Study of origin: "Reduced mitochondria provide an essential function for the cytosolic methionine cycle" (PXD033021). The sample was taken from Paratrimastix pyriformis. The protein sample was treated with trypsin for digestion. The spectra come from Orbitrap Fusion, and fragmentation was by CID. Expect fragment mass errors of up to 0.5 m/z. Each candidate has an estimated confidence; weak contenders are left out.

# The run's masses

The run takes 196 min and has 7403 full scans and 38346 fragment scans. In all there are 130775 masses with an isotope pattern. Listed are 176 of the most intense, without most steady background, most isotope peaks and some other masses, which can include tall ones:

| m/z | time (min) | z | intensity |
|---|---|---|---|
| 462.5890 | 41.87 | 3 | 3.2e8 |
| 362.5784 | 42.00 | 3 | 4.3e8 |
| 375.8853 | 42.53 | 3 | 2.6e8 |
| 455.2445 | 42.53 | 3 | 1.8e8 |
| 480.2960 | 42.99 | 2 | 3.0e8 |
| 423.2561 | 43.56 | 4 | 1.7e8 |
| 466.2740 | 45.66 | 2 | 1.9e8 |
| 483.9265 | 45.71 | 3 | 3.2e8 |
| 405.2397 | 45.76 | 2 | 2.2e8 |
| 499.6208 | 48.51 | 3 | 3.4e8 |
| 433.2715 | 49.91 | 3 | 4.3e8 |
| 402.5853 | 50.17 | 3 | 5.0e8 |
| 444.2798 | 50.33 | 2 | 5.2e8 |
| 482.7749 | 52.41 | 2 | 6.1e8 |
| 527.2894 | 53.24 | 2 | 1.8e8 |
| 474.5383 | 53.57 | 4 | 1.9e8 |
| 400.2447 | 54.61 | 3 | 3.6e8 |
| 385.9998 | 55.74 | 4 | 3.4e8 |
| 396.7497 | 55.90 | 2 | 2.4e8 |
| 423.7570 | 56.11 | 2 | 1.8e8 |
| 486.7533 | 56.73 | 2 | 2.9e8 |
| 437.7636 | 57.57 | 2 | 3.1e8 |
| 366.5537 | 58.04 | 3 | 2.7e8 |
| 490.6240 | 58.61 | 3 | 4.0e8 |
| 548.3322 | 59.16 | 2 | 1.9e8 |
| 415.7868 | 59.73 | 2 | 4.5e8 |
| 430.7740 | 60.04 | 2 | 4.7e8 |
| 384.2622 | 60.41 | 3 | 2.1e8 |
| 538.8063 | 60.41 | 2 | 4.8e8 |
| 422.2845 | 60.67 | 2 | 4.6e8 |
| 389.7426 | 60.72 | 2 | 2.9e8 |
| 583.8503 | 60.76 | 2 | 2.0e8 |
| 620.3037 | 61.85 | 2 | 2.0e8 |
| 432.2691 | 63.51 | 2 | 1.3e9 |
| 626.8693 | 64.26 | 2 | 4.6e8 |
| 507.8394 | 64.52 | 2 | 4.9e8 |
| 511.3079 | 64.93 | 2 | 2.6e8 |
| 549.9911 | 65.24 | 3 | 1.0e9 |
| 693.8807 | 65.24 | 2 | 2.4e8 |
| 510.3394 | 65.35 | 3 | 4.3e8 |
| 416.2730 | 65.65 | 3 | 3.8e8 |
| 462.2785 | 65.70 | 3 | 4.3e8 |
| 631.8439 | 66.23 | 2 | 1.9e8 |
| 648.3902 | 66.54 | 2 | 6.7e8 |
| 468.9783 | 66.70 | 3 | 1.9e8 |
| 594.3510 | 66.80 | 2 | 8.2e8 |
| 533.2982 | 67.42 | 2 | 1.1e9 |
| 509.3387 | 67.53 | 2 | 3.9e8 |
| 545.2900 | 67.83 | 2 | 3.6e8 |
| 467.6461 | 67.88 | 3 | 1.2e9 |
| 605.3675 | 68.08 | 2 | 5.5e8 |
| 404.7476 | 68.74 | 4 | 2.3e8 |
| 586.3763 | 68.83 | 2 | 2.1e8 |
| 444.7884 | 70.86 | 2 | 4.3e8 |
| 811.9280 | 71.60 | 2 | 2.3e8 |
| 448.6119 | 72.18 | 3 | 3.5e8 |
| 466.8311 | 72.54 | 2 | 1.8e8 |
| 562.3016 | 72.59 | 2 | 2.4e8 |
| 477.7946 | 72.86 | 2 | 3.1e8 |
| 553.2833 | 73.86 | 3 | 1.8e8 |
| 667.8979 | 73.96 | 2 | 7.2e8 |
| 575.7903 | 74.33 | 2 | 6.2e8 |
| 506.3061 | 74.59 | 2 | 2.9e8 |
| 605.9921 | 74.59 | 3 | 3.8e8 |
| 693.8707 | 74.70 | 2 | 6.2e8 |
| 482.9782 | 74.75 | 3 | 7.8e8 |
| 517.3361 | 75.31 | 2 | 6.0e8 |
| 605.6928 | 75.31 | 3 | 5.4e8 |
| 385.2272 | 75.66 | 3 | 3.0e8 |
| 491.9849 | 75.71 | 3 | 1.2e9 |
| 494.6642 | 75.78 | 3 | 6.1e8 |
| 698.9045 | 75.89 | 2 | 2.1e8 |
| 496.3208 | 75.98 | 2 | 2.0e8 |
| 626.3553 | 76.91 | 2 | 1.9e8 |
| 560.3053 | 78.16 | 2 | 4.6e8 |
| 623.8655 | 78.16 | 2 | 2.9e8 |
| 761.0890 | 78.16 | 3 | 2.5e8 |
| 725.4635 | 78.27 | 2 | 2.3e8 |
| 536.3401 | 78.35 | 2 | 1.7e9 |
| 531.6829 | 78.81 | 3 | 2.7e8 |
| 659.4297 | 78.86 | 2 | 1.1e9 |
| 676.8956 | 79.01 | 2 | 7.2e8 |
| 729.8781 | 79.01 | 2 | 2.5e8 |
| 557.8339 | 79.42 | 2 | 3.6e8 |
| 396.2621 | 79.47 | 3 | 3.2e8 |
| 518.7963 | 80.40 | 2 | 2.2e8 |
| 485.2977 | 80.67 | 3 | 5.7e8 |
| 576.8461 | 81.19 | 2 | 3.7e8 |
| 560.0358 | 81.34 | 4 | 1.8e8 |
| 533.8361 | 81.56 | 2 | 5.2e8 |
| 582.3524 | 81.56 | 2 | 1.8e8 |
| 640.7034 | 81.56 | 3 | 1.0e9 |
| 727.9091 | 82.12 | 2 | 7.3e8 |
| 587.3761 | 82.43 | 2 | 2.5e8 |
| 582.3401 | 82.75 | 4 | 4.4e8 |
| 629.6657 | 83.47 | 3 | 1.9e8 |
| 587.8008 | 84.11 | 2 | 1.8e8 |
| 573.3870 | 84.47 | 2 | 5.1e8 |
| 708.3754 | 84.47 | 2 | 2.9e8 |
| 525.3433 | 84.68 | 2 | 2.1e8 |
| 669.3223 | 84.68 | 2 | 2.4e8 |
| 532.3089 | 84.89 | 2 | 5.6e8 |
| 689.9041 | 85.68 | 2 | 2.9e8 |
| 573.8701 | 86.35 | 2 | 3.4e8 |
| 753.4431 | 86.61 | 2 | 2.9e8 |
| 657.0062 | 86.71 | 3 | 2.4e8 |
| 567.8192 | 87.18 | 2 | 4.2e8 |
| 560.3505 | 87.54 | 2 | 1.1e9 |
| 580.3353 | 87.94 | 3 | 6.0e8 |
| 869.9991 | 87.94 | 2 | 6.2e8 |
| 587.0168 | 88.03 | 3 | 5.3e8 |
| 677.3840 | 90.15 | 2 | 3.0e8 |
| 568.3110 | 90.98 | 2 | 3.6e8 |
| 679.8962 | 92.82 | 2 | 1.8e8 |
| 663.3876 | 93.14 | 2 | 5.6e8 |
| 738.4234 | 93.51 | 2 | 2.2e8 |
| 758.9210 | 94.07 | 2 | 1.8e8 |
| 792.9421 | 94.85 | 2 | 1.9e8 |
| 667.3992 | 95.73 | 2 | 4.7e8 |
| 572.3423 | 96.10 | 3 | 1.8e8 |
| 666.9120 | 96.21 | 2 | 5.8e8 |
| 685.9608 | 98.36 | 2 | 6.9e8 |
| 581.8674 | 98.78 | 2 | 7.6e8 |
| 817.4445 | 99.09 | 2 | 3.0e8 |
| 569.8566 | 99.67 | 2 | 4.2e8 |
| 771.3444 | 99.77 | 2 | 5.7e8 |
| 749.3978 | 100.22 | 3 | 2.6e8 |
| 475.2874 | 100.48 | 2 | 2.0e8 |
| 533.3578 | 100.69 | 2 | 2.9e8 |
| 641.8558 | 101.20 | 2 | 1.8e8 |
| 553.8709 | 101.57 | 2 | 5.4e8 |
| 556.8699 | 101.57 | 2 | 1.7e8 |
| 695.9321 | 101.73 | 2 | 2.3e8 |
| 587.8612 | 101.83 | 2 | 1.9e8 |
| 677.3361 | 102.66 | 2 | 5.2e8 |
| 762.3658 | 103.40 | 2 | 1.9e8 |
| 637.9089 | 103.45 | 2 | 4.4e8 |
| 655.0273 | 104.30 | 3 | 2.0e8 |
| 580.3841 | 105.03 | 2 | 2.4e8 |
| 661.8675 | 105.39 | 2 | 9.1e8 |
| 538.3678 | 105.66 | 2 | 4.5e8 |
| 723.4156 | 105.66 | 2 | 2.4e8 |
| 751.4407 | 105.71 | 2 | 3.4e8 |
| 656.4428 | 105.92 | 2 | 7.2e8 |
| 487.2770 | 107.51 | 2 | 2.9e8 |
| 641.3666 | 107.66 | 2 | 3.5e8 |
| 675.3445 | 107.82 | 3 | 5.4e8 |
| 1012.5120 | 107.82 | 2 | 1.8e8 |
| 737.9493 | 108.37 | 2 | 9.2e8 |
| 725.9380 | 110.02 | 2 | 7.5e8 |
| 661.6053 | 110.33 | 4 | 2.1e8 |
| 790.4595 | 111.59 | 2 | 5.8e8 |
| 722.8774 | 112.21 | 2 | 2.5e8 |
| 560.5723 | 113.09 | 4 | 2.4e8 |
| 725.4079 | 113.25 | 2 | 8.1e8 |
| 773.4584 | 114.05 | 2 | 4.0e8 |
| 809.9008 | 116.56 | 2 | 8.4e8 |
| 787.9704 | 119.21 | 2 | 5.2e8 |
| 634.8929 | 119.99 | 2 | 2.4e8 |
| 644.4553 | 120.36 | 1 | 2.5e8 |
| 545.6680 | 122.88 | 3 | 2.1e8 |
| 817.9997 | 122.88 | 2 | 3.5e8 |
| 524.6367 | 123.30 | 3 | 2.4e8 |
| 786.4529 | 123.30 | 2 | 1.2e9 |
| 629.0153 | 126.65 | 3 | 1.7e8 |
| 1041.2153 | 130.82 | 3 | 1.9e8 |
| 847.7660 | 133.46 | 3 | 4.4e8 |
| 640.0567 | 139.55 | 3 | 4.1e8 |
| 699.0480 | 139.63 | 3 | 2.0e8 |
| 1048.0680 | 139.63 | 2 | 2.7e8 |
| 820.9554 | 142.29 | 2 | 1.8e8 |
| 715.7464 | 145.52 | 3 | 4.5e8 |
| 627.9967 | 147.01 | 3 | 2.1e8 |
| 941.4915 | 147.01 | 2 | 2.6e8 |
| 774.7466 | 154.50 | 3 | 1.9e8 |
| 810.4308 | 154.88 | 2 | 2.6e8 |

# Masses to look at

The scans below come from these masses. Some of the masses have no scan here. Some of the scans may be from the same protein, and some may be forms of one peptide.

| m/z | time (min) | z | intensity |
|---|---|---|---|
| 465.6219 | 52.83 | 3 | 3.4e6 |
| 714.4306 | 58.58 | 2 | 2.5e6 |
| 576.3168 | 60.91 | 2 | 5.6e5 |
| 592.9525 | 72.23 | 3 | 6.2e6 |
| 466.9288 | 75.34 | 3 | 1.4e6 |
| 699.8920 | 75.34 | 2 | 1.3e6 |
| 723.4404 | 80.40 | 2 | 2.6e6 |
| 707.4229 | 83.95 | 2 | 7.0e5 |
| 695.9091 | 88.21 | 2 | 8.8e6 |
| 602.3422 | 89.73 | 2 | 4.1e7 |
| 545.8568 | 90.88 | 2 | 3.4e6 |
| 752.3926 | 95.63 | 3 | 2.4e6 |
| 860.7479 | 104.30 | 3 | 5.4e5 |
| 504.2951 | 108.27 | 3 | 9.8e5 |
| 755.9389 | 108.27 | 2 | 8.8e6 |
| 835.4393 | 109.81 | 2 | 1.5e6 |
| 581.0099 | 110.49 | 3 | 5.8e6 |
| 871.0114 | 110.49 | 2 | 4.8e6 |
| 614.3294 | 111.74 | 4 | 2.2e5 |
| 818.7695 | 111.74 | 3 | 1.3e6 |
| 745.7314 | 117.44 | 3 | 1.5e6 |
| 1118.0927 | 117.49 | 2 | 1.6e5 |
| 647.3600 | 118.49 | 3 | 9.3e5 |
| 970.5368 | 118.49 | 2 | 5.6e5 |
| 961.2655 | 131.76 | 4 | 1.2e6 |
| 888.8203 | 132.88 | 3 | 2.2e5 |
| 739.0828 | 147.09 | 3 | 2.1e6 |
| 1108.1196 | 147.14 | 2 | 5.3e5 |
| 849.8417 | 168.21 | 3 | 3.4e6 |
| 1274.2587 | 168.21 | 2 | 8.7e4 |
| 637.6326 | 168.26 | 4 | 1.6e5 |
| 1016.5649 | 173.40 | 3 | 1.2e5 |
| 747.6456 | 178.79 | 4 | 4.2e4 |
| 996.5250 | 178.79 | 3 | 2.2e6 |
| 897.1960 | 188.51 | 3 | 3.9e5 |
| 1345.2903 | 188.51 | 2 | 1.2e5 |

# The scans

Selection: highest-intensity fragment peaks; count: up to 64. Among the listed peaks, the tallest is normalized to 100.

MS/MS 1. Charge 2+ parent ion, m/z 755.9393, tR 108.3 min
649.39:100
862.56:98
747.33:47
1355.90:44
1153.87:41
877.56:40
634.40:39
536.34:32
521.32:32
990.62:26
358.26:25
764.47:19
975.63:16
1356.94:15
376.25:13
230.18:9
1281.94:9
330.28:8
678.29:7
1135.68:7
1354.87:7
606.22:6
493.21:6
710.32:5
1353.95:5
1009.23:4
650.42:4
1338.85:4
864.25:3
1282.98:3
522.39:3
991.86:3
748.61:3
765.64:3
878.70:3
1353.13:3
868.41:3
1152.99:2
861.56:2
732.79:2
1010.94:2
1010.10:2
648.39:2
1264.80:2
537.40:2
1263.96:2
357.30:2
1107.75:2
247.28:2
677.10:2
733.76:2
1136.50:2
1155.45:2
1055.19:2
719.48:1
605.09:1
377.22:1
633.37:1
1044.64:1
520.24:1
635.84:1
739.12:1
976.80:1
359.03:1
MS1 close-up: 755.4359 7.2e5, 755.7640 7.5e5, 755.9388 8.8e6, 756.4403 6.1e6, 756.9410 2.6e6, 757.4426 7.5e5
Peaks accounted for:
ion	m/z
y1 +K(tmt)	376.25
y2 +C(cam)	536.34
y3 +I	649.39
y4 +D	764.47
y5 +L	877.56
y6 +I	990.62
y7 +Y	1153.87
b1 +(tmt)-Q	358.26
b2 +Y	521.32
b3 +I	634.40
b5 +LD	862.56
b6 +I	975.63
a1	330.28
a2	493.21
precursor-H2O^2+	747.33
y1 M+1	377.22
b2 M+1	522.39
y2 M+1	537.40
y3 M+1	650.42
y4 M+1	765.64
y5 M+1	878.70
b6 M+1	976.80
Peptide call: (tmt)-QYILDIC(cam)K(tmt) - 99%

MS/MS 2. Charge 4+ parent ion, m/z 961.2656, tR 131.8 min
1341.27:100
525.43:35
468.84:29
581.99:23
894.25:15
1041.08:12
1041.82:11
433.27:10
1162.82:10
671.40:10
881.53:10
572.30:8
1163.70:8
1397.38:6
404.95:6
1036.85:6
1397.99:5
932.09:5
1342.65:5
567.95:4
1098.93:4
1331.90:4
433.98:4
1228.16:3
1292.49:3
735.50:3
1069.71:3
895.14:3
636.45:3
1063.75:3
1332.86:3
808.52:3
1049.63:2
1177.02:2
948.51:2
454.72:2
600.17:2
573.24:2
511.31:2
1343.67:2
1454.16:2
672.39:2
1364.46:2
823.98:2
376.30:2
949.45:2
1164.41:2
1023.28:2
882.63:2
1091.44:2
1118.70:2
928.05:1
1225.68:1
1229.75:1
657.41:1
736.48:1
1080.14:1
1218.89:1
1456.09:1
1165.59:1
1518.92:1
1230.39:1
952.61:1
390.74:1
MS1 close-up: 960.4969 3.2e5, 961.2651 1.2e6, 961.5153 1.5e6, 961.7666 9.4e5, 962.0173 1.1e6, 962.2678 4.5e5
Peaks accounted for:
ion	m/z
y3 +FIK(tmt)	636.45
y4 +V	735.50
y6 +NV	948.51
y7 +D	1063.75
y17^2+	1041.08
y18^2+ +D	1098.93
y21^2+ +EEE	1292.49
y22^3+ +P	894.25
y23^2+ +L	1397.38
y23^3+	932.09
y24^2+ +L	1454.16
b3 +(tmt)-NVE	572.30
b4 +V	671.40
b5 +H	808.52
b5^2+	404.95
b6^2+ +G	433.27
b7^2+ +A	468.84
b8 +L	1049.63
b8^2+	525.43
b9 +L	1162.82
b9^2+	581.99
b14^2+	881.53
y22-H2O^2+	1331.90
b3 M+1	573.24
b4 M+1	672.39
y4 M+1	736.48
y6 M+1	949.45
b9 M+1	1163.70
Peptide call: (tmt)-NVEVHGALLPEEEDPQATIDAAHIDNVVFIK(tmt) - 99%

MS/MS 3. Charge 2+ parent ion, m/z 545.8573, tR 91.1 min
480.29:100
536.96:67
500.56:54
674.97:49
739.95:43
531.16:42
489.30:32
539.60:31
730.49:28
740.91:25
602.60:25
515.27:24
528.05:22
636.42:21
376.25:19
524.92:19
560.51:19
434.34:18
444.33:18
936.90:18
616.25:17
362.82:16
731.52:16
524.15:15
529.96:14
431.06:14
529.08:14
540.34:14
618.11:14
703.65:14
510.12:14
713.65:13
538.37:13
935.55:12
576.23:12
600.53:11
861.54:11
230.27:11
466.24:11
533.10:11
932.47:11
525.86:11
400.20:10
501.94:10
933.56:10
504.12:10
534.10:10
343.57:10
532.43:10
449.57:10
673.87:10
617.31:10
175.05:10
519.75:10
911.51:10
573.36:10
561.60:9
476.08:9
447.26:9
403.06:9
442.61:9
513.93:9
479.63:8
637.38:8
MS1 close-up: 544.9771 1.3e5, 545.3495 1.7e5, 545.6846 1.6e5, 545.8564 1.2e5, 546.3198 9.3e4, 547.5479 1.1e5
Peaks accounted for: no assignments
Peptide call: none found

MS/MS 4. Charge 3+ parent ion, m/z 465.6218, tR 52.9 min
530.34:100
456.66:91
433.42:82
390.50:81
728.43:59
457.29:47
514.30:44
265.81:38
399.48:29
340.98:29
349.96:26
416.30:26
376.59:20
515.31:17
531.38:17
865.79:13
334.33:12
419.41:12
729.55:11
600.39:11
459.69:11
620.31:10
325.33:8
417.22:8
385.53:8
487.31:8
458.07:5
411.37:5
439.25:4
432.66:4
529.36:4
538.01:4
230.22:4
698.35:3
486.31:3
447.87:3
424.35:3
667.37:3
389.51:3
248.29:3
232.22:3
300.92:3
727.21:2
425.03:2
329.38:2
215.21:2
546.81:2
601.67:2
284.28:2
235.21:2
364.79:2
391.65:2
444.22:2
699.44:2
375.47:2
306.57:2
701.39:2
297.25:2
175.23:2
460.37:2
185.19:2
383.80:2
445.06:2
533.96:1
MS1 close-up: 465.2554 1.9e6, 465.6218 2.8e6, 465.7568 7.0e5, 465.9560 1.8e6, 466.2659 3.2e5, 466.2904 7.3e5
Peaks accounted for:
ion	m/z
y3 +PGK(tmt)	530.34
y4 +H	667.37
y4^2+	334.33
b1 +(tmt)-V	329.38
b3 +TG	487.31
b4 +I	600.39
b4^2+	300.92
b5 +Q	728.43
b5^2+	364.79
b6 +H	865.79
y2-NH3	416.30
y3^2+ or y5^3+	265.81
y2 or b6^2+	433.42
precursor-H2O^3+	459.69
y2-NH3 M+1	417.22
y3 M+1	531.38
b5 M+1	729.55
Peptide call: (tmt)-VTGIQHPGK(tmt) - 99%

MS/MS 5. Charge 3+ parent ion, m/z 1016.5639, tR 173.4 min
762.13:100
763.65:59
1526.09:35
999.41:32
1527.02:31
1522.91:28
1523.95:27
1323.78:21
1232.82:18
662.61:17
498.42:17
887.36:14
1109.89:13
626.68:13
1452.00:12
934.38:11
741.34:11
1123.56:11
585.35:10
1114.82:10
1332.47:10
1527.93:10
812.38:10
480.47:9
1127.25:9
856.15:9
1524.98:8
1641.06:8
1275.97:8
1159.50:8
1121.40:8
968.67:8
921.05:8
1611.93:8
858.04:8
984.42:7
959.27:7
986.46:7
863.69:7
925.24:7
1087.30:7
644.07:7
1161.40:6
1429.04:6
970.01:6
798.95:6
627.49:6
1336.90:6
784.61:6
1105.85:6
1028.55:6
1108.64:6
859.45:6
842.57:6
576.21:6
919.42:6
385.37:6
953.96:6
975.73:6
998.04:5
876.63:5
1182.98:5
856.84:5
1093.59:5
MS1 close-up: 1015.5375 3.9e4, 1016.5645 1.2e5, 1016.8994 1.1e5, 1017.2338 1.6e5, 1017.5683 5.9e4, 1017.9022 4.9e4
Peaks accounted for:
ion	m/z
y3 +PLR	385.37
y4 +L	498.42
y5 +S	585.35
y7 +GV	741.34
y8 +A	812.38
y15	1526.09
y15^2+	763.65
y16^2+ +A	798.95
b5	876.63
b7 +TQ	1105.85
b9 +FA	1323.78
b9^2+	662.61
b10 +Q	1452.00
b11 +A	1522.91
b11^2+	762.13
b20^2+	1182.98
b22^2+ +VS	1275.97
b23^2+ +L	1332.47
y4-H2O	480.47
b18-H2O^2+	1109.89
b11 M+1	1523.95
y15 M+1	1527.02
Peptide call: (tmt)-YIQELTQFAQAPPAYLTAAGVSLPLR - 99%

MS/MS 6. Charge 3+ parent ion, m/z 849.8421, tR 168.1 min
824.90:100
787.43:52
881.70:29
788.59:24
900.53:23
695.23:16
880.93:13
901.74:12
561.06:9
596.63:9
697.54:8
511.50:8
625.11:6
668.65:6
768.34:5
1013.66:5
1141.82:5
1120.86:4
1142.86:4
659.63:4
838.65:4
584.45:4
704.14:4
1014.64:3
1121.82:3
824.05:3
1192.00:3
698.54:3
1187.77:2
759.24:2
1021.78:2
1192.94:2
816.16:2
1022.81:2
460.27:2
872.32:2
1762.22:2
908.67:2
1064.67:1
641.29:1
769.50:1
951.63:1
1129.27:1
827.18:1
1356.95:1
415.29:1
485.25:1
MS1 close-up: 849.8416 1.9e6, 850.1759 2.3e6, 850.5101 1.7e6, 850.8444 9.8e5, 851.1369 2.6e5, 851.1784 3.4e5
Peaks accounted for:
ion	m/z
y7	787.43
y8 +I	900.53
y9 +L	1013.66
y10 +Q	1141.82
b4	584.45
b5 +L	697.54
b7 +PN	908.67
b8 +L	1021.78
b8^2+	511.50
b9 +V	1120.86
b9^2+	561.06
b10 +A	1192.00
b10^2+	596.63
b11^2+ +G	625.11
b12^2+ +S	668.65
b13^2+ +A	704.14
b14^2+ +Q	768.34
b15^2+ +L	824.90
b16^2+ +I	880.93
b12-H2O^2+	659.63
b13-H2O^2+	695.23
b14-H2O^2+	759.24
b5 M+1	698.54
y7 M+1	788.59
y9 M+1	1014.64
b9 M+1	1121.82
y10 M+1	1142.86
b10 M+1	1192.94
Peptide call: (tmt)-LAAVLPNLVAGSAQLIPTESVVR - 99%

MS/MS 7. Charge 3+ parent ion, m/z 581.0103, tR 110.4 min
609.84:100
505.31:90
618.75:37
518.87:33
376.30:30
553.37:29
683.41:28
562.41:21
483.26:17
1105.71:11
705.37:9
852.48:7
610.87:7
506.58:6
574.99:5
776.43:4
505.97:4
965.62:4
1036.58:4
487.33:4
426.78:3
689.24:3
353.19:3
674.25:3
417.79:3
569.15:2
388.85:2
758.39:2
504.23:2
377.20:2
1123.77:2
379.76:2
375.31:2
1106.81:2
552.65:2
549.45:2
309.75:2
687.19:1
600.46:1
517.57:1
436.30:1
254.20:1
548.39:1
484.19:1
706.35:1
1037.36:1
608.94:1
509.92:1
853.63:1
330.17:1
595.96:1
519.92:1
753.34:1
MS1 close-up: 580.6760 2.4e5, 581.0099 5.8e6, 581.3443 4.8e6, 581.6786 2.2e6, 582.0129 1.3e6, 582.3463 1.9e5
Peaks accounted for:
ion	m/z
y1 +K(tmt)	376.30
y2 +E	505.31
y4 +SL	705.37
y4^2+	353.19
y5 +A	776.43
y5^2+	388.85
b6	852.48
b6^2+	426.78
b7 +I	965.62
b7^2+	483.26
b8 +A	1036.58
b8^2+	518.87
b9 +S	1123.77
b9^2+	562.41
b10^2+ +L	618.75
b11^2+ +E	683.41
y5-H2O	758.39
b6-H2O^2+	417.79
b9-H2O	1105.71
b9-H2O^2+	553.37
b10-H2O^2+	609.84
precursor-H2O^3+	574.99
y1 M+1	377.20
y4 M+1	706.35
b6 M+1	853.63
b9-H2O M+1	1106.81
Peptide call: (tmt)-LGSTTYIASLEK(tmt) - 99%

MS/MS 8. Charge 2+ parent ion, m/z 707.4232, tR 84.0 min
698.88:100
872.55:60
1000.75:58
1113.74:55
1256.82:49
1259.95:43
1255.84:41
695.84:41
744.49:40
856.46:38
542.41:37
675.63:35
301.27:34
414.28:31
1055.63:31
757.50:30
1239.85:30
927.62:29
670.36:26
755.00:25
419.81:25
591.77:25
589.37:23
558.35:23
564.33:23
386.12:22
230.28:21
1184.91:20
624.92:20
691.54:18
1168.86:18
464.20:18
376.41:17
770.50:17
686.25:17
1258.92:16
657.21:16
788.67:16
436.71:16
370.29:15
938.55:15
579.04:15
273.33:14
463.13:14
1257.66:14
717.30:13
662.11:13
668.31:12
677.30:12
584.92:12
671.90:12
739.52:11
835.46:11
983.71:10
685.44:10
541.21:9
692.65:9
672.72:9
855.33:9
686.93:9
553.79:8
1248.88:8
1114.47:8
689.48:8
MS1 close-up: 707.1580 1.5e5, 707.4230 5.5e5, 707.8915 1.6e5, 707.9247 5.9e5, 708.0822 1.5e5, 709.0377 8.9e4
Peaks accounted for:
ion	m/z
y5	558.35
y7 +SV	744.49
y8 +Q	872.55
y8^2+	436.71
y9 +Q	1000.75
y10 +L	1113.74
b1 +(tmt)-A	301.27
b2 +L	414.28
b3 +Q	542.41
b4 +Q	670.36
b5 +S	757.50
b6 +V	856.46
b7 +A	927.62
b8 +Q	1055.63
b9 +L	1168.86
b10 +A	1239.85
b5-H2O	739.52
a1	273.33
precursor-H2O^2+	698.88
Peptide call: (tmt)-ALQQSVAQLAR - 99%

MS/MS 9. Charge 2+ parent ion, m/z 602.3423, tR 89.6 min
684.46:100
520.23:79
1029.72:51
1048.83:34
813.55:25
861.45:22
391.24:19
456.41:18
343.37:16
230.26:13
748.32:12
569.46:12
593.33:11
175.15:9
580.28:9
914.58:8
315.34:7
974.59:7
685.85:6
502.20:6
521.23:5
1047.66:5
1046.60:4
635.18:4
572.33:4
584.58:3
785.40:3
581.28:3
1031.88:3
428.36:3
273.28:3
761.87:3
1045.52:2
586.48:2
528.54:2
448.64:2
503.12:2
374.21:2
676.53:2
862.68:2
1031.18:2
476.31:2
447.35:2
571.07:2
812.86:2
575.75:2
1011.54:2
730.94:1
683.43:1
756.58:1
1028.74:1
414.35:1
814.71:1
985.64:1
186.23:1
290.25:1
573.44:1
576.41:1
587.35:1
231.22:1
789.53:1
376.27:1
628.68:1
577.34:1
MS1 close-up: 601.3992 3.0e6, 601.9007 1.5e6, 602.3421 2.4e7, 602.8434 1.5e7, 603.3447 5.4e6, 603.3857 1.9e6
Peaks accounted for:
ion	m/z
y1 +R	175.15
y3 +TD	391.24
y4 +E	520.23
y5 +D	635.18
y6 +L	748.32
y7 +I	861.45
b1 +(tmt)-L	343.37
b2 +I	456.41
b3 +L	569.46
b4 +D	684.46
b5 +E	813.55
b6 +T	914.58
b7 +D	1029.72
y2-NH3	273.28
y3-NH3	374.21
y4-H2O	502.20
a1	315.34
a2	428.36
precursor-H2O^2+	593.33
y4-H2O M+1	503.12
y4 M+1	521.23
b5 M+1	814.71
Peptide call: (tmt)-LILDETDR - 99%

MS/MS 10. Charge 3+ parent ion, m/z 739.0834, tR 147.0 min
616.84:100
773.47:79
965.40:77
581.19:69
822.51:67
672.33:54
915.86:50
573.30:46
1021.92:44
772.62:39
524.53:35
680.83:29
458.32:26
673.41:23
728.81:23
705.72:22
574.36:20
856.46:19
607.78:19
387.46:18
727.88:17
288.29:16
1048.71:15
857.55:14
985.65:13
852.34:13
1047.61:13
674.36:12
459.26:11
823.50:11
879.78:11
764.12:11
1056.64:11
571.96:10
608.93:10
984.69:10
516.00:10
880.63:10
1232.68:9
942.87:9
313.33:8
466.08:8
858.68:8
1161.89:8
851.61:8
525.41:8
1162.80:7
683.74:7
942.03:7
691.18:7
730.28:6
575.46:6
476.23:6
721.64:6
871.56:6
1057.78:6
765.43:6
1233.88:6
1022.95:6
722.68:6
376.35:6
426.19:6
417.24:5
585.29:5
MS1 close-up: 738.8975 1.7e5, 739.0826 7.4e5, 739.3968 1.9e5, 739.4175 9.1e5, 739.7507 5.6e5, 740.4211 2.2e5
Peaks accounted for:
ion	m/z
y2 +LR	288.29
y3 +V	387.46
y4 +A	458.32
y5 +D	573.30
y6 +V	672.33
y8 +LA	856.46
y9 +Q	984.69
b2 +(tmt)-M(ox)V	476.23
b6	851.61
b8 +PV	1047.61
b8^2+	524.53
b9^2+ +L	581.19
b11^2+ +AQ	680.83
b13^2+ +LA	772.62
b15^2+ +VD	879.78
b9-H2O^2+	571.96
b12-H2O^2+	727.88
y5 M+1	574.36
y6 M+1	673.41
Peptide call: (tmt)-M(ox)VSSNSPVLAQLAVDAVLR - 99%

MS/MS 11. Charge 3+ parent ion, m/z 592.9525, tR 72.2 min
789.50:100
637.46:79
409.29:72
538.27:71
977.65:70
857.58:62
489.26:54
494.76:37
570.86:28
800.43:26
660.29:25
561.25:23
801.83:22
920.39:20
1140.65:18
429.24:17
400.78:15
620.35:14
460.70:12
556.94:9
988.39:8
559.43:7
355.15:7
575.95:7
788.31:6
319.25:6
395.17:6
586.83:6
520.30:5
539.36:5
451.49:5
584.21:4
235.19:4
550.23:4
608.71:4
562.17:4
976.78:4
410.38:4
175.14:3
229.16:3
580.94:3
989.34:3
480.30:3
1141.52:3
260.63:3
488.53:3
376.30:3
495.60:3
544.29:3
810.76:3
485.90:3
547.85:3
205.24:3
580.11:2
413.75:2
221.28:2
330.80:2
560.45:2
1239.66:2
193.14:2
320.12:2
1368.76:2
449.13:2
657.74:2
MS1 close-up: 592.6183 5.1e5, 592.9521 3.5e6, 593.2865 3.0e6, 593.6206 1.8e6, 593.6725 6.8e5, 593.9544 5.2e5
Peaks accounted for:
ion	m/z
y1 +R	175.14
y3 +PH	409.29
y3^2+	205.24
y4 +E	538.27
y5 +V	637.46
y5^2+	319.25
y6 +Y	800.43
y6^2+	400.78
y7 +G	857.58
y7^2+	429.24
y8 +M	988.39
y8^2+	494.76
y9^2+ +E	559.43
b3 +(tmt)-DTD	561.25
b4 +V	660.29
b5 +E	789.50
b6 +M	920.39
b6^2+	460.70
b7 +G	977.65
b7^2+	489.26
b8 +Y	1140.65
b8^2+	570.86
b9 +V	1239.66
b10 +E	1368.76
b12^2+ +PH	801.83
y4-H2O	520.30
b7-H2O^2+	480.30
b9^2+ or y5-NH3	620.35
y3 M+1	410.38
y4 M+1	539.36
b3 M+1	562.17
y8 M+1	989.34
b8 M+1	1141.52
Peptide call: (tmt)-DTDVEMGYVEPHR - 99%

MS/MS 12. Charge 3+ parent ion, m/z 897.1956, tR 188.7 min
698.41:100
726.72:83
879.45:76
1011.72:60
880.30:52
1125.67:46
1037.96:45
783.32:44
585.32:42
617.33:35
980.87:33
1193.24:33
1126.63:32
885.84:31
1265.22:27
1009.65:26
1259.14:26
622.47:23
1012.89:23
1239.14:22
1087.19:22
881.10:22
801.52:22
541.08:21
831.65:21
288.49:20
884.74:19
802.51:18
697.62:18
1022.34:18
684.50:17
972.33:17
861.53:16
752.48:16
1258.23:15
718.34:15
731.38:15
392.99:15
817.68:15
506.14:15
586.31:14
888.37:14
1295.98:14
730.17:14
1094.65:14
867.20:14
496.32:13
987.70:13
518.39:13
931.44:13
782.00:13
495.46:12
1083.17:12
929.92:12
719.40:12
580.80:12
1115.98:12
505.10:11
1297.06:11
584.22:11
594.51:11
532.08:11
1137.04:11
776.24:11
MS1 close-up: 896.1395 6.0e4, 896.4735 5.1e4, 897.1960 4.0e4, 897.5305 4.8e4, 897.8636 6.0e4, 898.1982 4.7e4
Peaks accounted for:
ion	m/z
y4	518.39
y5 +V	617.33
y7 +AI	801.52
y9 +PI	1011.72
y10 +N	1125.67
b3 +(tmt)-EII	585.32
b7	1009.65
b12^2+	726.72
b13^2+ +L	783.32
b17^2+	980.87
b22^2+	1258.23
b15-H2O^2+	879.45
b3 M+1	586.31
y9 M+1	1012.89
y10 M+1	1126.63
Peptide call: (tmt)-EIIPITLAENAGLNPIAIVTELR - 98%

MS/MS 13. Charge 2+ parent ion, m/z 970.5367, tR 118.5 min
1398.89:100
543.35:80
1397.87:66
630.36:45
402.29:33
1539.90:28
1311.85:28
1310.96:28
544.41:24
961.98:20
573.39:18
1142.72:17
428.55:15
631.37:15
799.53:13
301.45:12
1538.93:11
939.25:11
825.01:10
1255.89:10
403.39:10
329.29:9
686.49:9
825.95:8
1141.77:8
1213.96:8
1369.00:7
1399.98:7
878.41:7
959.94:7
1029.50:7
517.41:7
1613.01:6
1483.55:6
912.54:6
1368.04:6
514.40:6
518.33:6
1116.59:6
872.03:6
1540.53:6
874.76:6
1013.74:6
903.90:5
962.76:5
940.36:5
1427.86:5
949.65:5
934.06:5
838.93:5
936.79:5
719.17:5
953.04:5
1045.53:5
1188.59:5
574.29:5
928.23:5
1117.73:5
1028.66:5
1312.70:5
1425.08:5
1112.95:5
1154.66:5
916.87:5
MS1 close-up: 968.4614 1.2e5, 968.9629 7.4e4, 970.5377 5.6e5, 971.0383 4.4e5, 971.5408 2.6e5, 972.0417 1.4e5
Peaks accounted for:
ion	m/z
y3 +NIR	402.29
y4 +N(deam)	517.41
y5 +L	630.36
y9	1045.53
y10 +A	1116.59
y13 +PAI	1397.87
b1 +(tmt)-V	329.29
b2 +V	428.55
b3 +D	543.35
b11	1310.96
b13 +LN(deam)	1538.93
y9-NH3	1028.66
a1	301.45
y3 M+1	403.39
b3 M+1	544.41
y5 M+1	631.37
y10 M+1	1117.73
b11 M+1	1311.85
Peptide call: (tmt)-VVDPAIANSVDLN(deam)NIR - 95%

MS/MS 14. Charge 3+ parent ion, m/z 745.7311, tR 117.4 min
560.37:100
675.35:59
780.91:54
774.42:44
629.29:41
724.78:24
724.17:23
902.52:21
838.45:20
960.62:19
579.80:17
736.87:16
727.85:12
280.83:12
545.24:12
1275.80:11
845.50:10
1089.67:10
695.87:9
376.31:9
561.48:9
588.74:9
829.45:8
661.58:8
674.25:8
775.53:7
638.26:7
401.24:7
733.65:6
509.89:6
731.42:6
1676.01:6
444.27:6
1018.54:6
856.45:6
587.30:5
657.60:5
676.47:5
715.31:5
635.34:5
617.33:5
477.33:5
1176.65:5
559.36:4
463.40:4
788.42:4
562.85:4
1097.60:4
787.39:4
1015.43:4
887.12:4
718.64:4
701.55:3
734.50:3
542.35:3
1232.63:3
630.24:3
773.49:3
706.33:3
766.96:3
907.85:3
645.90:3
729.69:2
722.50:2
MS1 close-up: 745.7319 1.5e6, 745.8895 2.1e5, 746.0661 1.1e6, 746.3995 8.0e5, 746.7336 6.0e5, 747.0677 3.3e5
Peaks accounted for:
ion	m/z
y1 +K(tmt)	376.31
y2 +S	463.40
y3 +P	560.37
y3^2+	280.83
y4 +D	675.35
y5 +L	788.42
y6 +G	845.50
y7 +D	960.62
y12^2+	731.42
b2 +(tmt)-TL	444.27
b4 +GC(cam)	661.58
b5 +L	774.42
b7 +PM(ox)	1018.54
b8 +A	1089.67
b8^2+	545.24
b9 +S	1176.65
b9^2+	588.74
b10 +V	1275.80
b11^2+ +D	695.87
b12^2+ +G	724.78
b13^2+ +L	780.91
b14 +D	1676.01
b14^2+	838.45
b15^2+ +P	887.12
y3-H2O	542.35
y12-H2O^2+	722.50
b9-H2O^2+	579.80
b10-H2O^2+	629.29
b14-H2O^2+	829.45
y3 M+1	561.48
y4 M+1	676.47
b5 M+1	775.53
Peptide call: (tmt)-TLGC(cam)LPM(ox)ASVDGLDPSK(tmt) - 99%

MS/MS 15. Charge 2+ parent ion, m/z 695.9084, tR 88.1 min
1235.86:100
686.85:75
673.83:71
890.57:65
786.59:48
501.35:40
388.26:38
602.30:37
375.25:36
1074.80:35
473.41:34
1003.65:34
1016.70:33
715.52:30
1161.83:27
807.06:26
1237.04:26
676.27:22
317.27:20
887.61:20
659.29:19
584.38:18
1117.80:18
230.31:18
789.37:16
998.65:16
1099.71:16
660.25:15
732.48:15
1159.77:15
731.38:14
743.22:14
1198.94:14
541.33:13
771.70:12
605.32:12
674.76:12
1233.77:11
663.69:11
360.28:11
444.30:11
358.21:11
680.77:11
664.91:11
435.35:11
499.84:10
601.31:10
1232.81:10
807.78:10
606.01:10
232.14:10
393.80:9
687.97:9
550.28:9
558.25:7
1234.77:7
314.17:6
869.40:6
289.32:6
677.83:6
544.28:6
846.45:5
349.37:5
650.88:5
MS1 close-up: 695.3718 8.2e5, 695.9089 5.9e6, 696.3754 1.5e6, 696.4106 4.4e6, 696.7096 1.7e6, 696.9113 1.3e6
Peaks accounted for:
ion	m/z
y3 +TVR	375.25
y5 +TE	605.32
y7 +LA	789.37
y8 +T	890.57
y9 +I	1003.65
y10 +A	1074.80
b1 +(tmt)-S	317.27
b2 +A	388.26
b3 +I	501.35
b4 +T	602.30
b5 +L	715.52
b6 +A	786.59
b7 +T	887.61
b8 +E	1016.70
b9 +T	1117.80
b4-H2O	584.38
b8-H2O	998.65
b9-H2O	1099.71
a1	289.32
a2	360.28
a3	473.41
precursor-H2O^2+	686.85
Peptide call: (tmt)-SAITLATETVR - 99%

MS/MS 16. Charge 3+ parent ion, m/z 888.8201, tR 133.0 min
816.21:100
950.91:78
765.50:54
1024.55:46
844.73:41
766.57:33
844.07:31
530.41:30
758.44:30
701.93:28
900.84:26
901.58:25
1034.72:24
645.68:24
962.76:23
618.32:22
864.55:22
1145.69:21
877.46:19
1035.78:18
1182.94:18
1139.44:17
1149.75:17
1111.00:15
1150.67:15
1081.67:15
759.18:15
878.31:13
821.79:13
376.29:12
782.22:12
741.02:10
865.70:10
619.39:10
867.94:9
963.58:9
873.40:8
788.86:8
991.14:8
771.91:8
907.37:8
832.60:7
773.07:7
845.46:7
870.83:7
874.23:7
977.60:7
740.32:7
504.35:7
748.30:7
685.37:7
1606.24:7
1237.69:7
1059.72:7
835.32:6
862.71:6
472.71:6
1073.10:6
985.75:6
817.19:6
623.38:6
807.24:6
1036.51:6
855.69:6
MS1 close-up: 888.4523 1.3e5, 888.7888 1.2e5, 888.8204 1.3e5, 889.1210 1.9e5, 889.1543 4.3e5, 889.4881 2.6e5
Peaks accounted for:
ion	m/z
y1 +K(tmt)	376.29
y2 +Q	504.35
y3 +N	618.32
y4 +F	765.50
y5 +V	864.55
y6 +L	977.60
y7 +G	1034.72
y8 +D	1149.75
y15^2+	991.14
b7^2+	472.71
b8 +D	1059.72
b8^2+	530.41
b10^2+ +TE	645.68
b11^2+ +L	701.93
b12^2+ +I	758.44
b13^2+ +D	816.21
b14^2+ +G	844.73
b15^2+ +L	900.84
b16^2+ +V	950.91
y3 M+1	619.39
y4 M+1	766.57
y5 M+1	865.70
y7 M+1	1035.78
y8 M+1	1150.67
Peptide call: (tmt)-RLGGAMEDTELIDGLVFNQK(tmt) - 99%

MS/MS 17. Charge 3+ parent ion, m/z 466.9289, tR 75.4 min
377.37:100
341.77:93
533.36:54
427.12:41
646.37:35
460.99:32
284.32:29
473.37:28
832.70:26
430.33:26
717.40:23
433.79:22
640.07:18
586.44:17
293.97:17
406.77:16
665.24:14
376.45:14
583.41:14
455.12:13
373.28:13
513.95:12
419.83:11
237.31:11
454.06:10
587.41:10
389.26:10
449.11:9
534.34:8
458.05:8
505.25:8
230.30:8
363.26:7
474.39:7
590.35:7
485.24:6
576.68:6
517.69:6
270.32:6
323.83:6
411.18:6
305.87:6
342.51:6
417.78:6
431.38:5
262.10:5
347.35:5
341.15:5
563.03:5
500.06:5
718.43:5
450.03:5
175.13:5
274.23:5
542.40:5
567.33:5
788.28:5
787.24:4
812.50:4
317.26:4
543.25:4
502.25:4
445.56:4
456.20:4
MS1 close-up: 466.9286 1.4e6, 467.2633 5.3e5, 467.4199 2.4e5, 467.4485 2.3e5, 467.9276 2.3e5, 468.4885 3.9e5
Peaks accounted for:
ion	m/z
y1 +R	175.13
y2 +V	274.23
y3 +V	373.28
y4 +C(cam)	533.36
y5 +L	646.37
y6 +A	717.40
y8^2+ +HD	485.24
b1 +(tmt)-S	317.26
b2 +I	430.33
b3 +H	567.33
b3^2+	284.32
b4^2+ +D	341.77
b5^2+ +A	377.37
b6^2+ +L	433.79
b7^2+ +C(cam)	513.95
precursor-H2O^3+	460.99
b2 M+1	431.38
y4 M+1	534.34
y6 M+1	718.43
Peptide call: (tmt)-SIHDALC(cam)VVR - 99%

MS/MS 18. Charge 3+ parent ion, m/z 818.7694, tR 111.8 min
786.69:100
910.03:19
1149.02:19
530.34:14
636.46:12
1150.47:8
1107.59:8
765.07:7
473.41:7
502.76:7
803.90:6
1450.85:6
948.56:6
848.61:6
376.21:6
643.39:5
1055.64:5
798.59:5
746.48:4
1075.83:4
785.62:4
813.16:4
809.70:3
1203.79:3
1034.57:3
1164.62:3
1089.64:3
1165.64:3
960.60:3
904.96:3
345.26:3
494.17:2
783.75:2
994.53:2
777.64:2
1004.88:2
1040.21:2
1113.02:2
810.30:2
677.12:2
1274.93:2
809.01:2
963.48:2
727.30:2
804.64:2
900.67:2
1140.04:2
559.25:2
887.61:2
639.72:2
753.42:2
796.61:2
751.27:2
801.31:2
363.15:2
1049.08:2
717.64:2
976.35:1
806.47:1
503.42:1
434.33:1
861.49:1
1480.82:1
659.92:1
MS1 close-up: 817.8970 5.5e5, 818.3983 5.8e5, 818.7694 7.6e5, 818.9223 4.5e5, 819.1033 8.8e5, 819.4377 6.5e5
Peaks accounted for:
ion	m/z
y3 +FIK(tmt)	636.46
y5 +PD	848.61
y11^2+	746.48
y14^2+ +STE	904.96
y15^2+ +S	948.56
y17^2+ +TL	1055.64
b1 +(tmt)-D	345.26
b8	1034.57
b12	1450.85
b13^2+ +R	803.90
b15^2+ +PD	910.03
b17^2+ +FI	1040.21
Peptide call: (tmt)-DTLSSTEAMVADRPDFIK(tmt) - 99%

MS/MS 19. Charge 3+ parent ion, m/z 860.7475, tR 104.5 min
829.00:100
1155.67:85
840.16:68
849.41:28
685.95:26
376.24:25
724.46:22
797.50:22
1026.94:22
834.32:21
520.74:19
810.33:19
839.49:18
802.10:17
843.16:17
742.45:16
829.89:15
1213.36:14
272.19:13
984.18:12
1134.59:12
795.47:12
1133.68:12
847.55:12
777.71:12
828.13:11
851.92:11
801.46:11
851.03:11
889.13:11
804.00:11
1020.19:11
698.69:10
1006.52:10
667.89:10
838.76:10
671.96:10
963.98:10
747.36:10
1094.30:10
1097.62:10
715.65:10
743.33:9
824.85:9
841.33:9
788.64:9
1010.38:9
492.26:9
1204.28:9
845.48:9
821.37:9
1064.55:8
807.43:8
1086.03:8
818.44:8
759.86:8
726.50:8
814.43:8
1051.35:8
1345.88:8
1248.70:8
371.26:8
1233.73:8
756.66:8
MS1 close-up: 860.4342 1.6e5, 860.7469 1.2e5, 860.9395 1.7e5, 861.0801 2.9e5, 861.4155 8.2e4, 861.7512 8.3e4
Peaks accounted for:
ion	m/z
y2 +PR	272.19
y3 +V	371.26
y13^2+	724.46
y14^2+ +Q	788.64
b8	1133.68
b12^2+	810.33
b16^2+	1020.19
y7-NH3	726.50
y15-H2O^2+	829.00
b12-H2O^2+	801.46
Peptide call: (tmt)-WTGTAC(cam)VQNPQFSMNSGNVPR - 40%

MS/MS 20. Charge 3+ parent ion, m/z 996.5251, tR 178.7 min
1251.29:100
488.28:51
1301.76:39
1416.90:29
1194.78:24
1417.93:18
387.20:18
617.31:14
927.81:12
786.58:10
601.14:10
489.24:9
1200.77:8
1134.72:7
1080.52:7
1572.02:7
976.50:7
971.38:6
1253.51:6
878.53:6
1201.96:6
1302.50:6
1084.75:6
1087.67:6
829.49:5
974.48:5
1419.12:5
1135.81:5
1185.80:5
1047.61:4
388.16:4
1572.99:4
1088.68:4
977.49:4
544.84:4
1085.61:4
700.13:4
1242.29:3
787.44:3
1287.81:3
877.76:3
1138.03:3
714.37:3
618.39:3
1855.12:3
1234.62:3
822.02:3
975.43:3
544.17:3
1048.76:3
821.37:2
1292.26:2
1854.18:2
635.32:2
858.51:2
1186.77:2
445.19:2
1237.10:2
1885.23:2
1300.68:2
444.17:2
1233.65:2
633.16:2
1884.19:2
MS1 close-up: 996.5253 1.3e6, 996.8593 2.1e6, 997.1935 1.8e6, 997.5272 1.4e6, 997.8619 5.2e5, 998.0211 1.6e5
Peaks accounted for:
ion	m/z
y3 +PDR	387.20
y4 +T	488.28
y7 +DLI	829.49
y8 +F	976.50
y9 +A	1047.61
y10 +S	1134.72
y11 +V	1233.65
y15	1572.02
y15^2+	786.58
b2 +(tmt)-SQ	445.19
b4 +GD	617.31
b7 +PPY	974.48
b8 +L	1087.67
b9 +L	1200.77
b10 +S	1287.81
b11 +E	1416.90
b16	1854.18
b16^2+	927.81
b23-H2O^2+	1292.26
b9^2+ or y5	601.14
y3 M+1	388.16
y4 M+1	489.24
b4 M+1	618.39
b7 M+1	975.43
y8 M+1	977.49
y9 M+1	1048.76
b8 M+1	1088.68
y10 M+1	1135.81
b9 M+1	1201.96
y15 M+1	1572.99
b16 M+1	1855.12
Peptide call: (tmt)-SQGDPPYLLSEPGALVSAFDLITPDR - 99%

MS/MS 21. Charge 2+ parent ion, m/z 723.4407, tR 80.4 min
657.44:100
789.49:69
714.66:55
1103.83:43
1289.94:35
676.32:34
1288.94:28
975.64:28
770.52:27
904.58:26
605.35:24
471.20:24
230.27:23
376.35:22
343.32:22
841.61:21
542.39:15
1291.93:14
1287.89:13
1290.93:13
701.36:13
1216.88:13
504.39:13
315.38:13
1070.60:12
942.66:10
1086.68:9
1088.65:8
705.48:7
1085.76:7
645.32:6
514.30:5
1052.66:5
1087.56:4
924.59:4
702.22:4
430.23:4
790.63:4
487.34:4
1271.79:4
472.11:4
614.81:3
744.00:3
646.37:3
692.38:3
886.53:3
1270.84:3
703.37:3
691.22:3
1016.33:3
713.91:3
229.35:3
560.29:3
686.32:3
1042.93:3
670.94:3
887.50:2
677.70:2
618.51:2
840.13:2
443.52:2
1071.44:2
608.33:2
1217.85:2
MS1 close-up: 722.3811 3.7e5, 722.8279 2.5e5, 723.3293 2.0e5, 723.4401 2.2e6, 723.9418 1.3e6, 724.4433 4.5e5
Peaks accounted for:
ion	m/z
y1 +K(tmt)	376.35
y2 +Q	504.39
y3 +T	605.35
y4 +A	676.32
y5 +I	789.49
y6 +D	904.58
y7 +A	975.64
y8 +Q	1103.83
b1 +(tmt)-I	343.32
b2 +Q	471.20
b3 +A	542.39
b4 +D	657.44
b5 +I	770.52
b6 +A	841.61
b7 +T	942.66
b8 +Q	1070.60
y2-NH3	487.34
y6-H2O	886.53
y8-H2O	1085.76
y8-NH3	1086.68
b7-H2O	924.59
b8-H2O	1052.66
a1	315.38
a2	443.52
precursor-H2O^2+	714.66
b2 M+1	472.11
y5 M+1	790.63
b8 M+1	1071.44
y8-NH3 M+1	1087.56
Peptide call: (tmt)-IQADIATQK(tmt) - 99%

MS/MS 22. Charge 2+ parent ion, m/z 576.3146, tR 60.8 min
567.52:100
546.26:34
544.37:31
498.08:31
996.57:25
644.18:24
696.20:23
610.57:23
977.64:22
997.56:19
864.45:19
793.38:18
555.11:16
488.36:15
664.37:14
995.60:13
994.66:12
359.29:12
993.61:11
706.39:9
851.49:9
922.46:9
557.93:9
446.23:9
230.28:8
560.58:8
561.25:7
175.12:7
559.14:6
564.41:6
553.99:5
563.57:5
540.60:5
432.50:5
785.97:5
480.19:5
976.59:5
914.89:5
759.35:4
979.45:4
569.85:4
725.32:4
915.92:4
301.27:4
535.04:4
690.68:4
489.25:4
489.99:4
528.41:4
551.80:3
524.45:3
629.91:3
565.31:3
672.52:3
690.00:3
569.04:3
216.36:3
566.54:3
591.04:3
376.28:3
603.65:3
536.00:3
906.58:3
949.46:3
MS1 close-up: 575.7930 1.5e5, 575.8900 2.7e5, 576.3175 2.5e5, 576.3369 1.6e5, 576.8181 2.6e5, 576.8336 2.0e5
Peaks accounted for:
ion	m/z
y1 +R	175.12
y3 +AI	359.29
y4 +E	488.36
y7 +AYE	851.49
b1 +(tmt)-A	301.27
b4 +AYE	664.37
b5 +E	793.38
b6 +A	864.45
b7 +I	977.64
precursor-H2O^2+	567.52
y4 M+1	489.25
Peptide call: (tmt)-AAYEEAIR - 55%

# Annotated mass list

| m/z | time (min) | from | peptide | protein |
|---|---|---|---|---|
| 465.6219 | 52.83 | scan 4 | (tmt)-VTGIQHPGK(tmt) | T-complex protein 1 subunit delta (A0ABQ8UA52) |
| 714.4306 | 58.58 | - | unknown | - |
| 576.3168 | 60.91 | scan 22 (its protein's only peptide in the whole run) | (tmt)-AAYEEAIR (uncertain) | Erythroid differentiation-related factor 1 (A0ABQ8USR4), if the peptide is right (rests on one peptide) |
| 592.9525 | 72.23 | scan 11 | (tmt)-DTDVEMGYVEPHR | Phospholipase D (A0ABQ8URV9) |
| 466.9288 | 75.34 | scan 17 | (tmt)-SIHDALC(cam)VVR | T-complex protein 1 subunit delta (A0ABQ8UA52) |
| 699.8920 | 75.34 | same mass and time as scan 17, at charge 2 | (tmt)-SIHDALC(cam)VVR | T-complex protein 1 subunit delta (A0ABQ8UA52) |
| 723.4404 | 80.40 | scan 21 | (tmt)-IQADIATQK(tmt) | IQ calmodulin-binding motif protein (A0ABQ8UPU4) |
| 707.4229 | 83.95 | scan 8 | (tmt)-ALQQSVAQLAR | Phospholipase D (A0ABQ8URV9) |
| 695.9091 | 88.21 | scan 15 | (tmt)-SAITLATETVR | T-complex protein 1 subunit delta (A0ABQ8UA52) |
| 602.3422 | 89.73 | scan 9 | (tmt)-LILDETDR | T-complex protein 1 subunit delta (A0ABQ8UA52) |
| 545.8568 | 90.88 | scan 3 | unknown | - |
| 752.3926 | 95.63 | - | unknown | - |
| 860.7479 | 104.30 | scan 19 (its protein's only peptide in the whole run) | (tmt)-WTGTAC(cam)VQNPQFSMNSGNVPR (only a guess) | RNase Bm2 (A0ABQ8U9M7), if the peptide is right (rests on one peptide) |
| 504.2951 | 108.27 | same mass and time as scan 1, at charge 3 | (tmt)-QYILDIC(cam)K(tmt) | T-complex protein 1 subunit delta (A0ABQ8UA52) |
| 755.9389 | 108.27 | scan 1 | (tmt)-QYILDIC(cam)K(tmt) | T-complex protein 1 subunit delta (A0ABQ8UA52) |
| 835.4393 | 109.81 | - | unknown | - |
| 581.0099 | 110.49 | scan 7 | (tmt)-LGSTTYIASLEK(tmt) | Phospholipase D (A0ABQ8URV9) |
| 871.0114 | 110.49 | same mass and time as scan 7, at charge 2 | (tmt)-LGSTTYIASLEK(tmt) | Phospholipase D (A0ABQ8URV9) |
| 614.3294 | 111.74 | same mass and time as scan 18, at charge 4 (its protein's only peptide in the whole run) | (tmt)-DTLSSTEAMVADRPDFIK(tmt) | Cathepsin B (A0ABQ8UV94) (rests on one peptide) |
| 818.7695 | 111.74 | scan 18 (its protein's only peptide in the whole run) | (tmt)-DTLSSTEAMVADRPDFIK(tmt) | Cathepsin B (A0ABQ8UV94) (rests on one peptide) |
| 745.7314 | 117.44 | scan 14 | (tmt)-TLGC(cam)LPM(ox)ASVDGLDPSK(tmt) | T-complex protein 1 subunit delta (A0ABQ8UA52) |
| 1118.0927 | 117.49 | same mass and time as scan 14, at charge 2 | (tmt)-TLGC(cam)LPM(ox)ASVDGLDPSK(tmt) | T-complex protein 1 subunit delta (A0ABQ8UA52) |
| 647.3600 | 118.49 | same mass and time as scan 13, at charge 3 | (tmt)-VVDPAIANSVDLN(deam)NIR | T-complex protein 1 subunit delta (A0ABQ8UA52) |
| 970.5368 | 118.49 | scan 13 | (tmt)-VVDPAIANSVDLN(deam)NIR | T-complex protein 1 subunit delta (A0ABQ8UA52) |
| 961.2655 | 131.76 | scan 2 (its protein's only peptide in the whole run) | (tmt)-NVEVHGALLPEEEDPQATIDAAHIDNVVFIK(tmt) | Methyltransferase FkbM domain-containing protein (A0ABQ8UEB3) (rests on one peptide) |
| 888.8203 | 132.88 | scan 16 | (tmt)-RLGGAMEDTELIDGLVFNQK(tmt) | T-complex protein 1 subunit delta (A0ABQ8UA52) |
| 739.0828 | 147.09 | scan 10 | (tmt)-M(ox)VSSNSPVLAQLAVDAVLR | T-complex protein 1 subunit delta (A0ABQ8UA52) |
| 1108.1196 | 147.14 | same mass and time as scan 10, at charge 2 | (tmt)-M(ox)VSSNSPVLAQLAVDAVLR | T-complex protein 1 subunit delta (A0ABQ8UA52) |
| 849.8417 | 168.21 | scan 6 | (tmt)-LAAVLPNLVAGSAQLIPTESVVR | Phospholipase D (A0ABQ8URV9) |
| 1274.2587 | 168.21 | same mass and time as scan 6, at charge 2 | (tmt)-LAAVLPNLVAGSAQLIPTESVVR | Phospholipase D (A0ABQ8URV9) |
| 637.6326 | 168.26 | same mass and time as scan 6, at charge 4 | (tmt)-LAAVLPNLVAGSAQLIPTESVVR | Phospholipase D (A0ABQ8URV9) |
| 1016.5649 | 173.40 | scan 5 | (tmt)-YIQELTQFAQAPPAYLTAAGVSLPLR | IQ calmodulin-binding motif protein (A0ABQ8UPU4) |
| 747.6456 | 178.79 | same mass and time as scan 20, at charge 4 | (tmt)-SQGDPPYLLSEPGALVSAFDLITPDR | Phospholipase D (A0ABQ8URV9) |
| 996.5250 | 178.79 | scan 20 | (tmt)-SQGDPPYLLSEPGALVSAFDLITPDR | Phospholipase D (A0ABQ8URV9) |
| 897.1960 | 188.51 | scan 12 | (tmt)-EIIPITLAENAGLNPIAIVTELR | T-complex protein 1 subunit delta (A0ABQ8UA52) |
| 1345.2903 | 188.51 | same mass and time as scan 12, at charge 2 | (tmt)-EIIPITLAENAGLNPIAIVTELR | T-complex protein 1 subunit delta (A0ABQ8UA52) |

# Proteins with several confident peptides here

- Scans 1, 4, 9, 10, 12, 13, 14, 15, 16 and 17: 10 peptides of T-complex protein 1 subunit delta (PAPYR_8727, A0ABQ8UA52). These scans cover residues 153-187, 191-210, 261-268, 319-335, 355-363, 375-392, 438-460 and 496-506 of its 518 residues.
- Scans 5 and 21: 2 peptides of IQ calmodulin-binding motif protein (PAPYR_3315, A0ABQ8UPU4). These scans cover residues 116-141 and 754-762 of its 789 residues.
- Scans 6, 7, 8, 11 and 20: 5 peptides of Phospholipase D (PAPYR_1545, A0ABQ8URV9). These scans cover residues 336-346, 1317-1339, 1501-1526, 1669-1680 and 2888-2900 of its 3016 residues.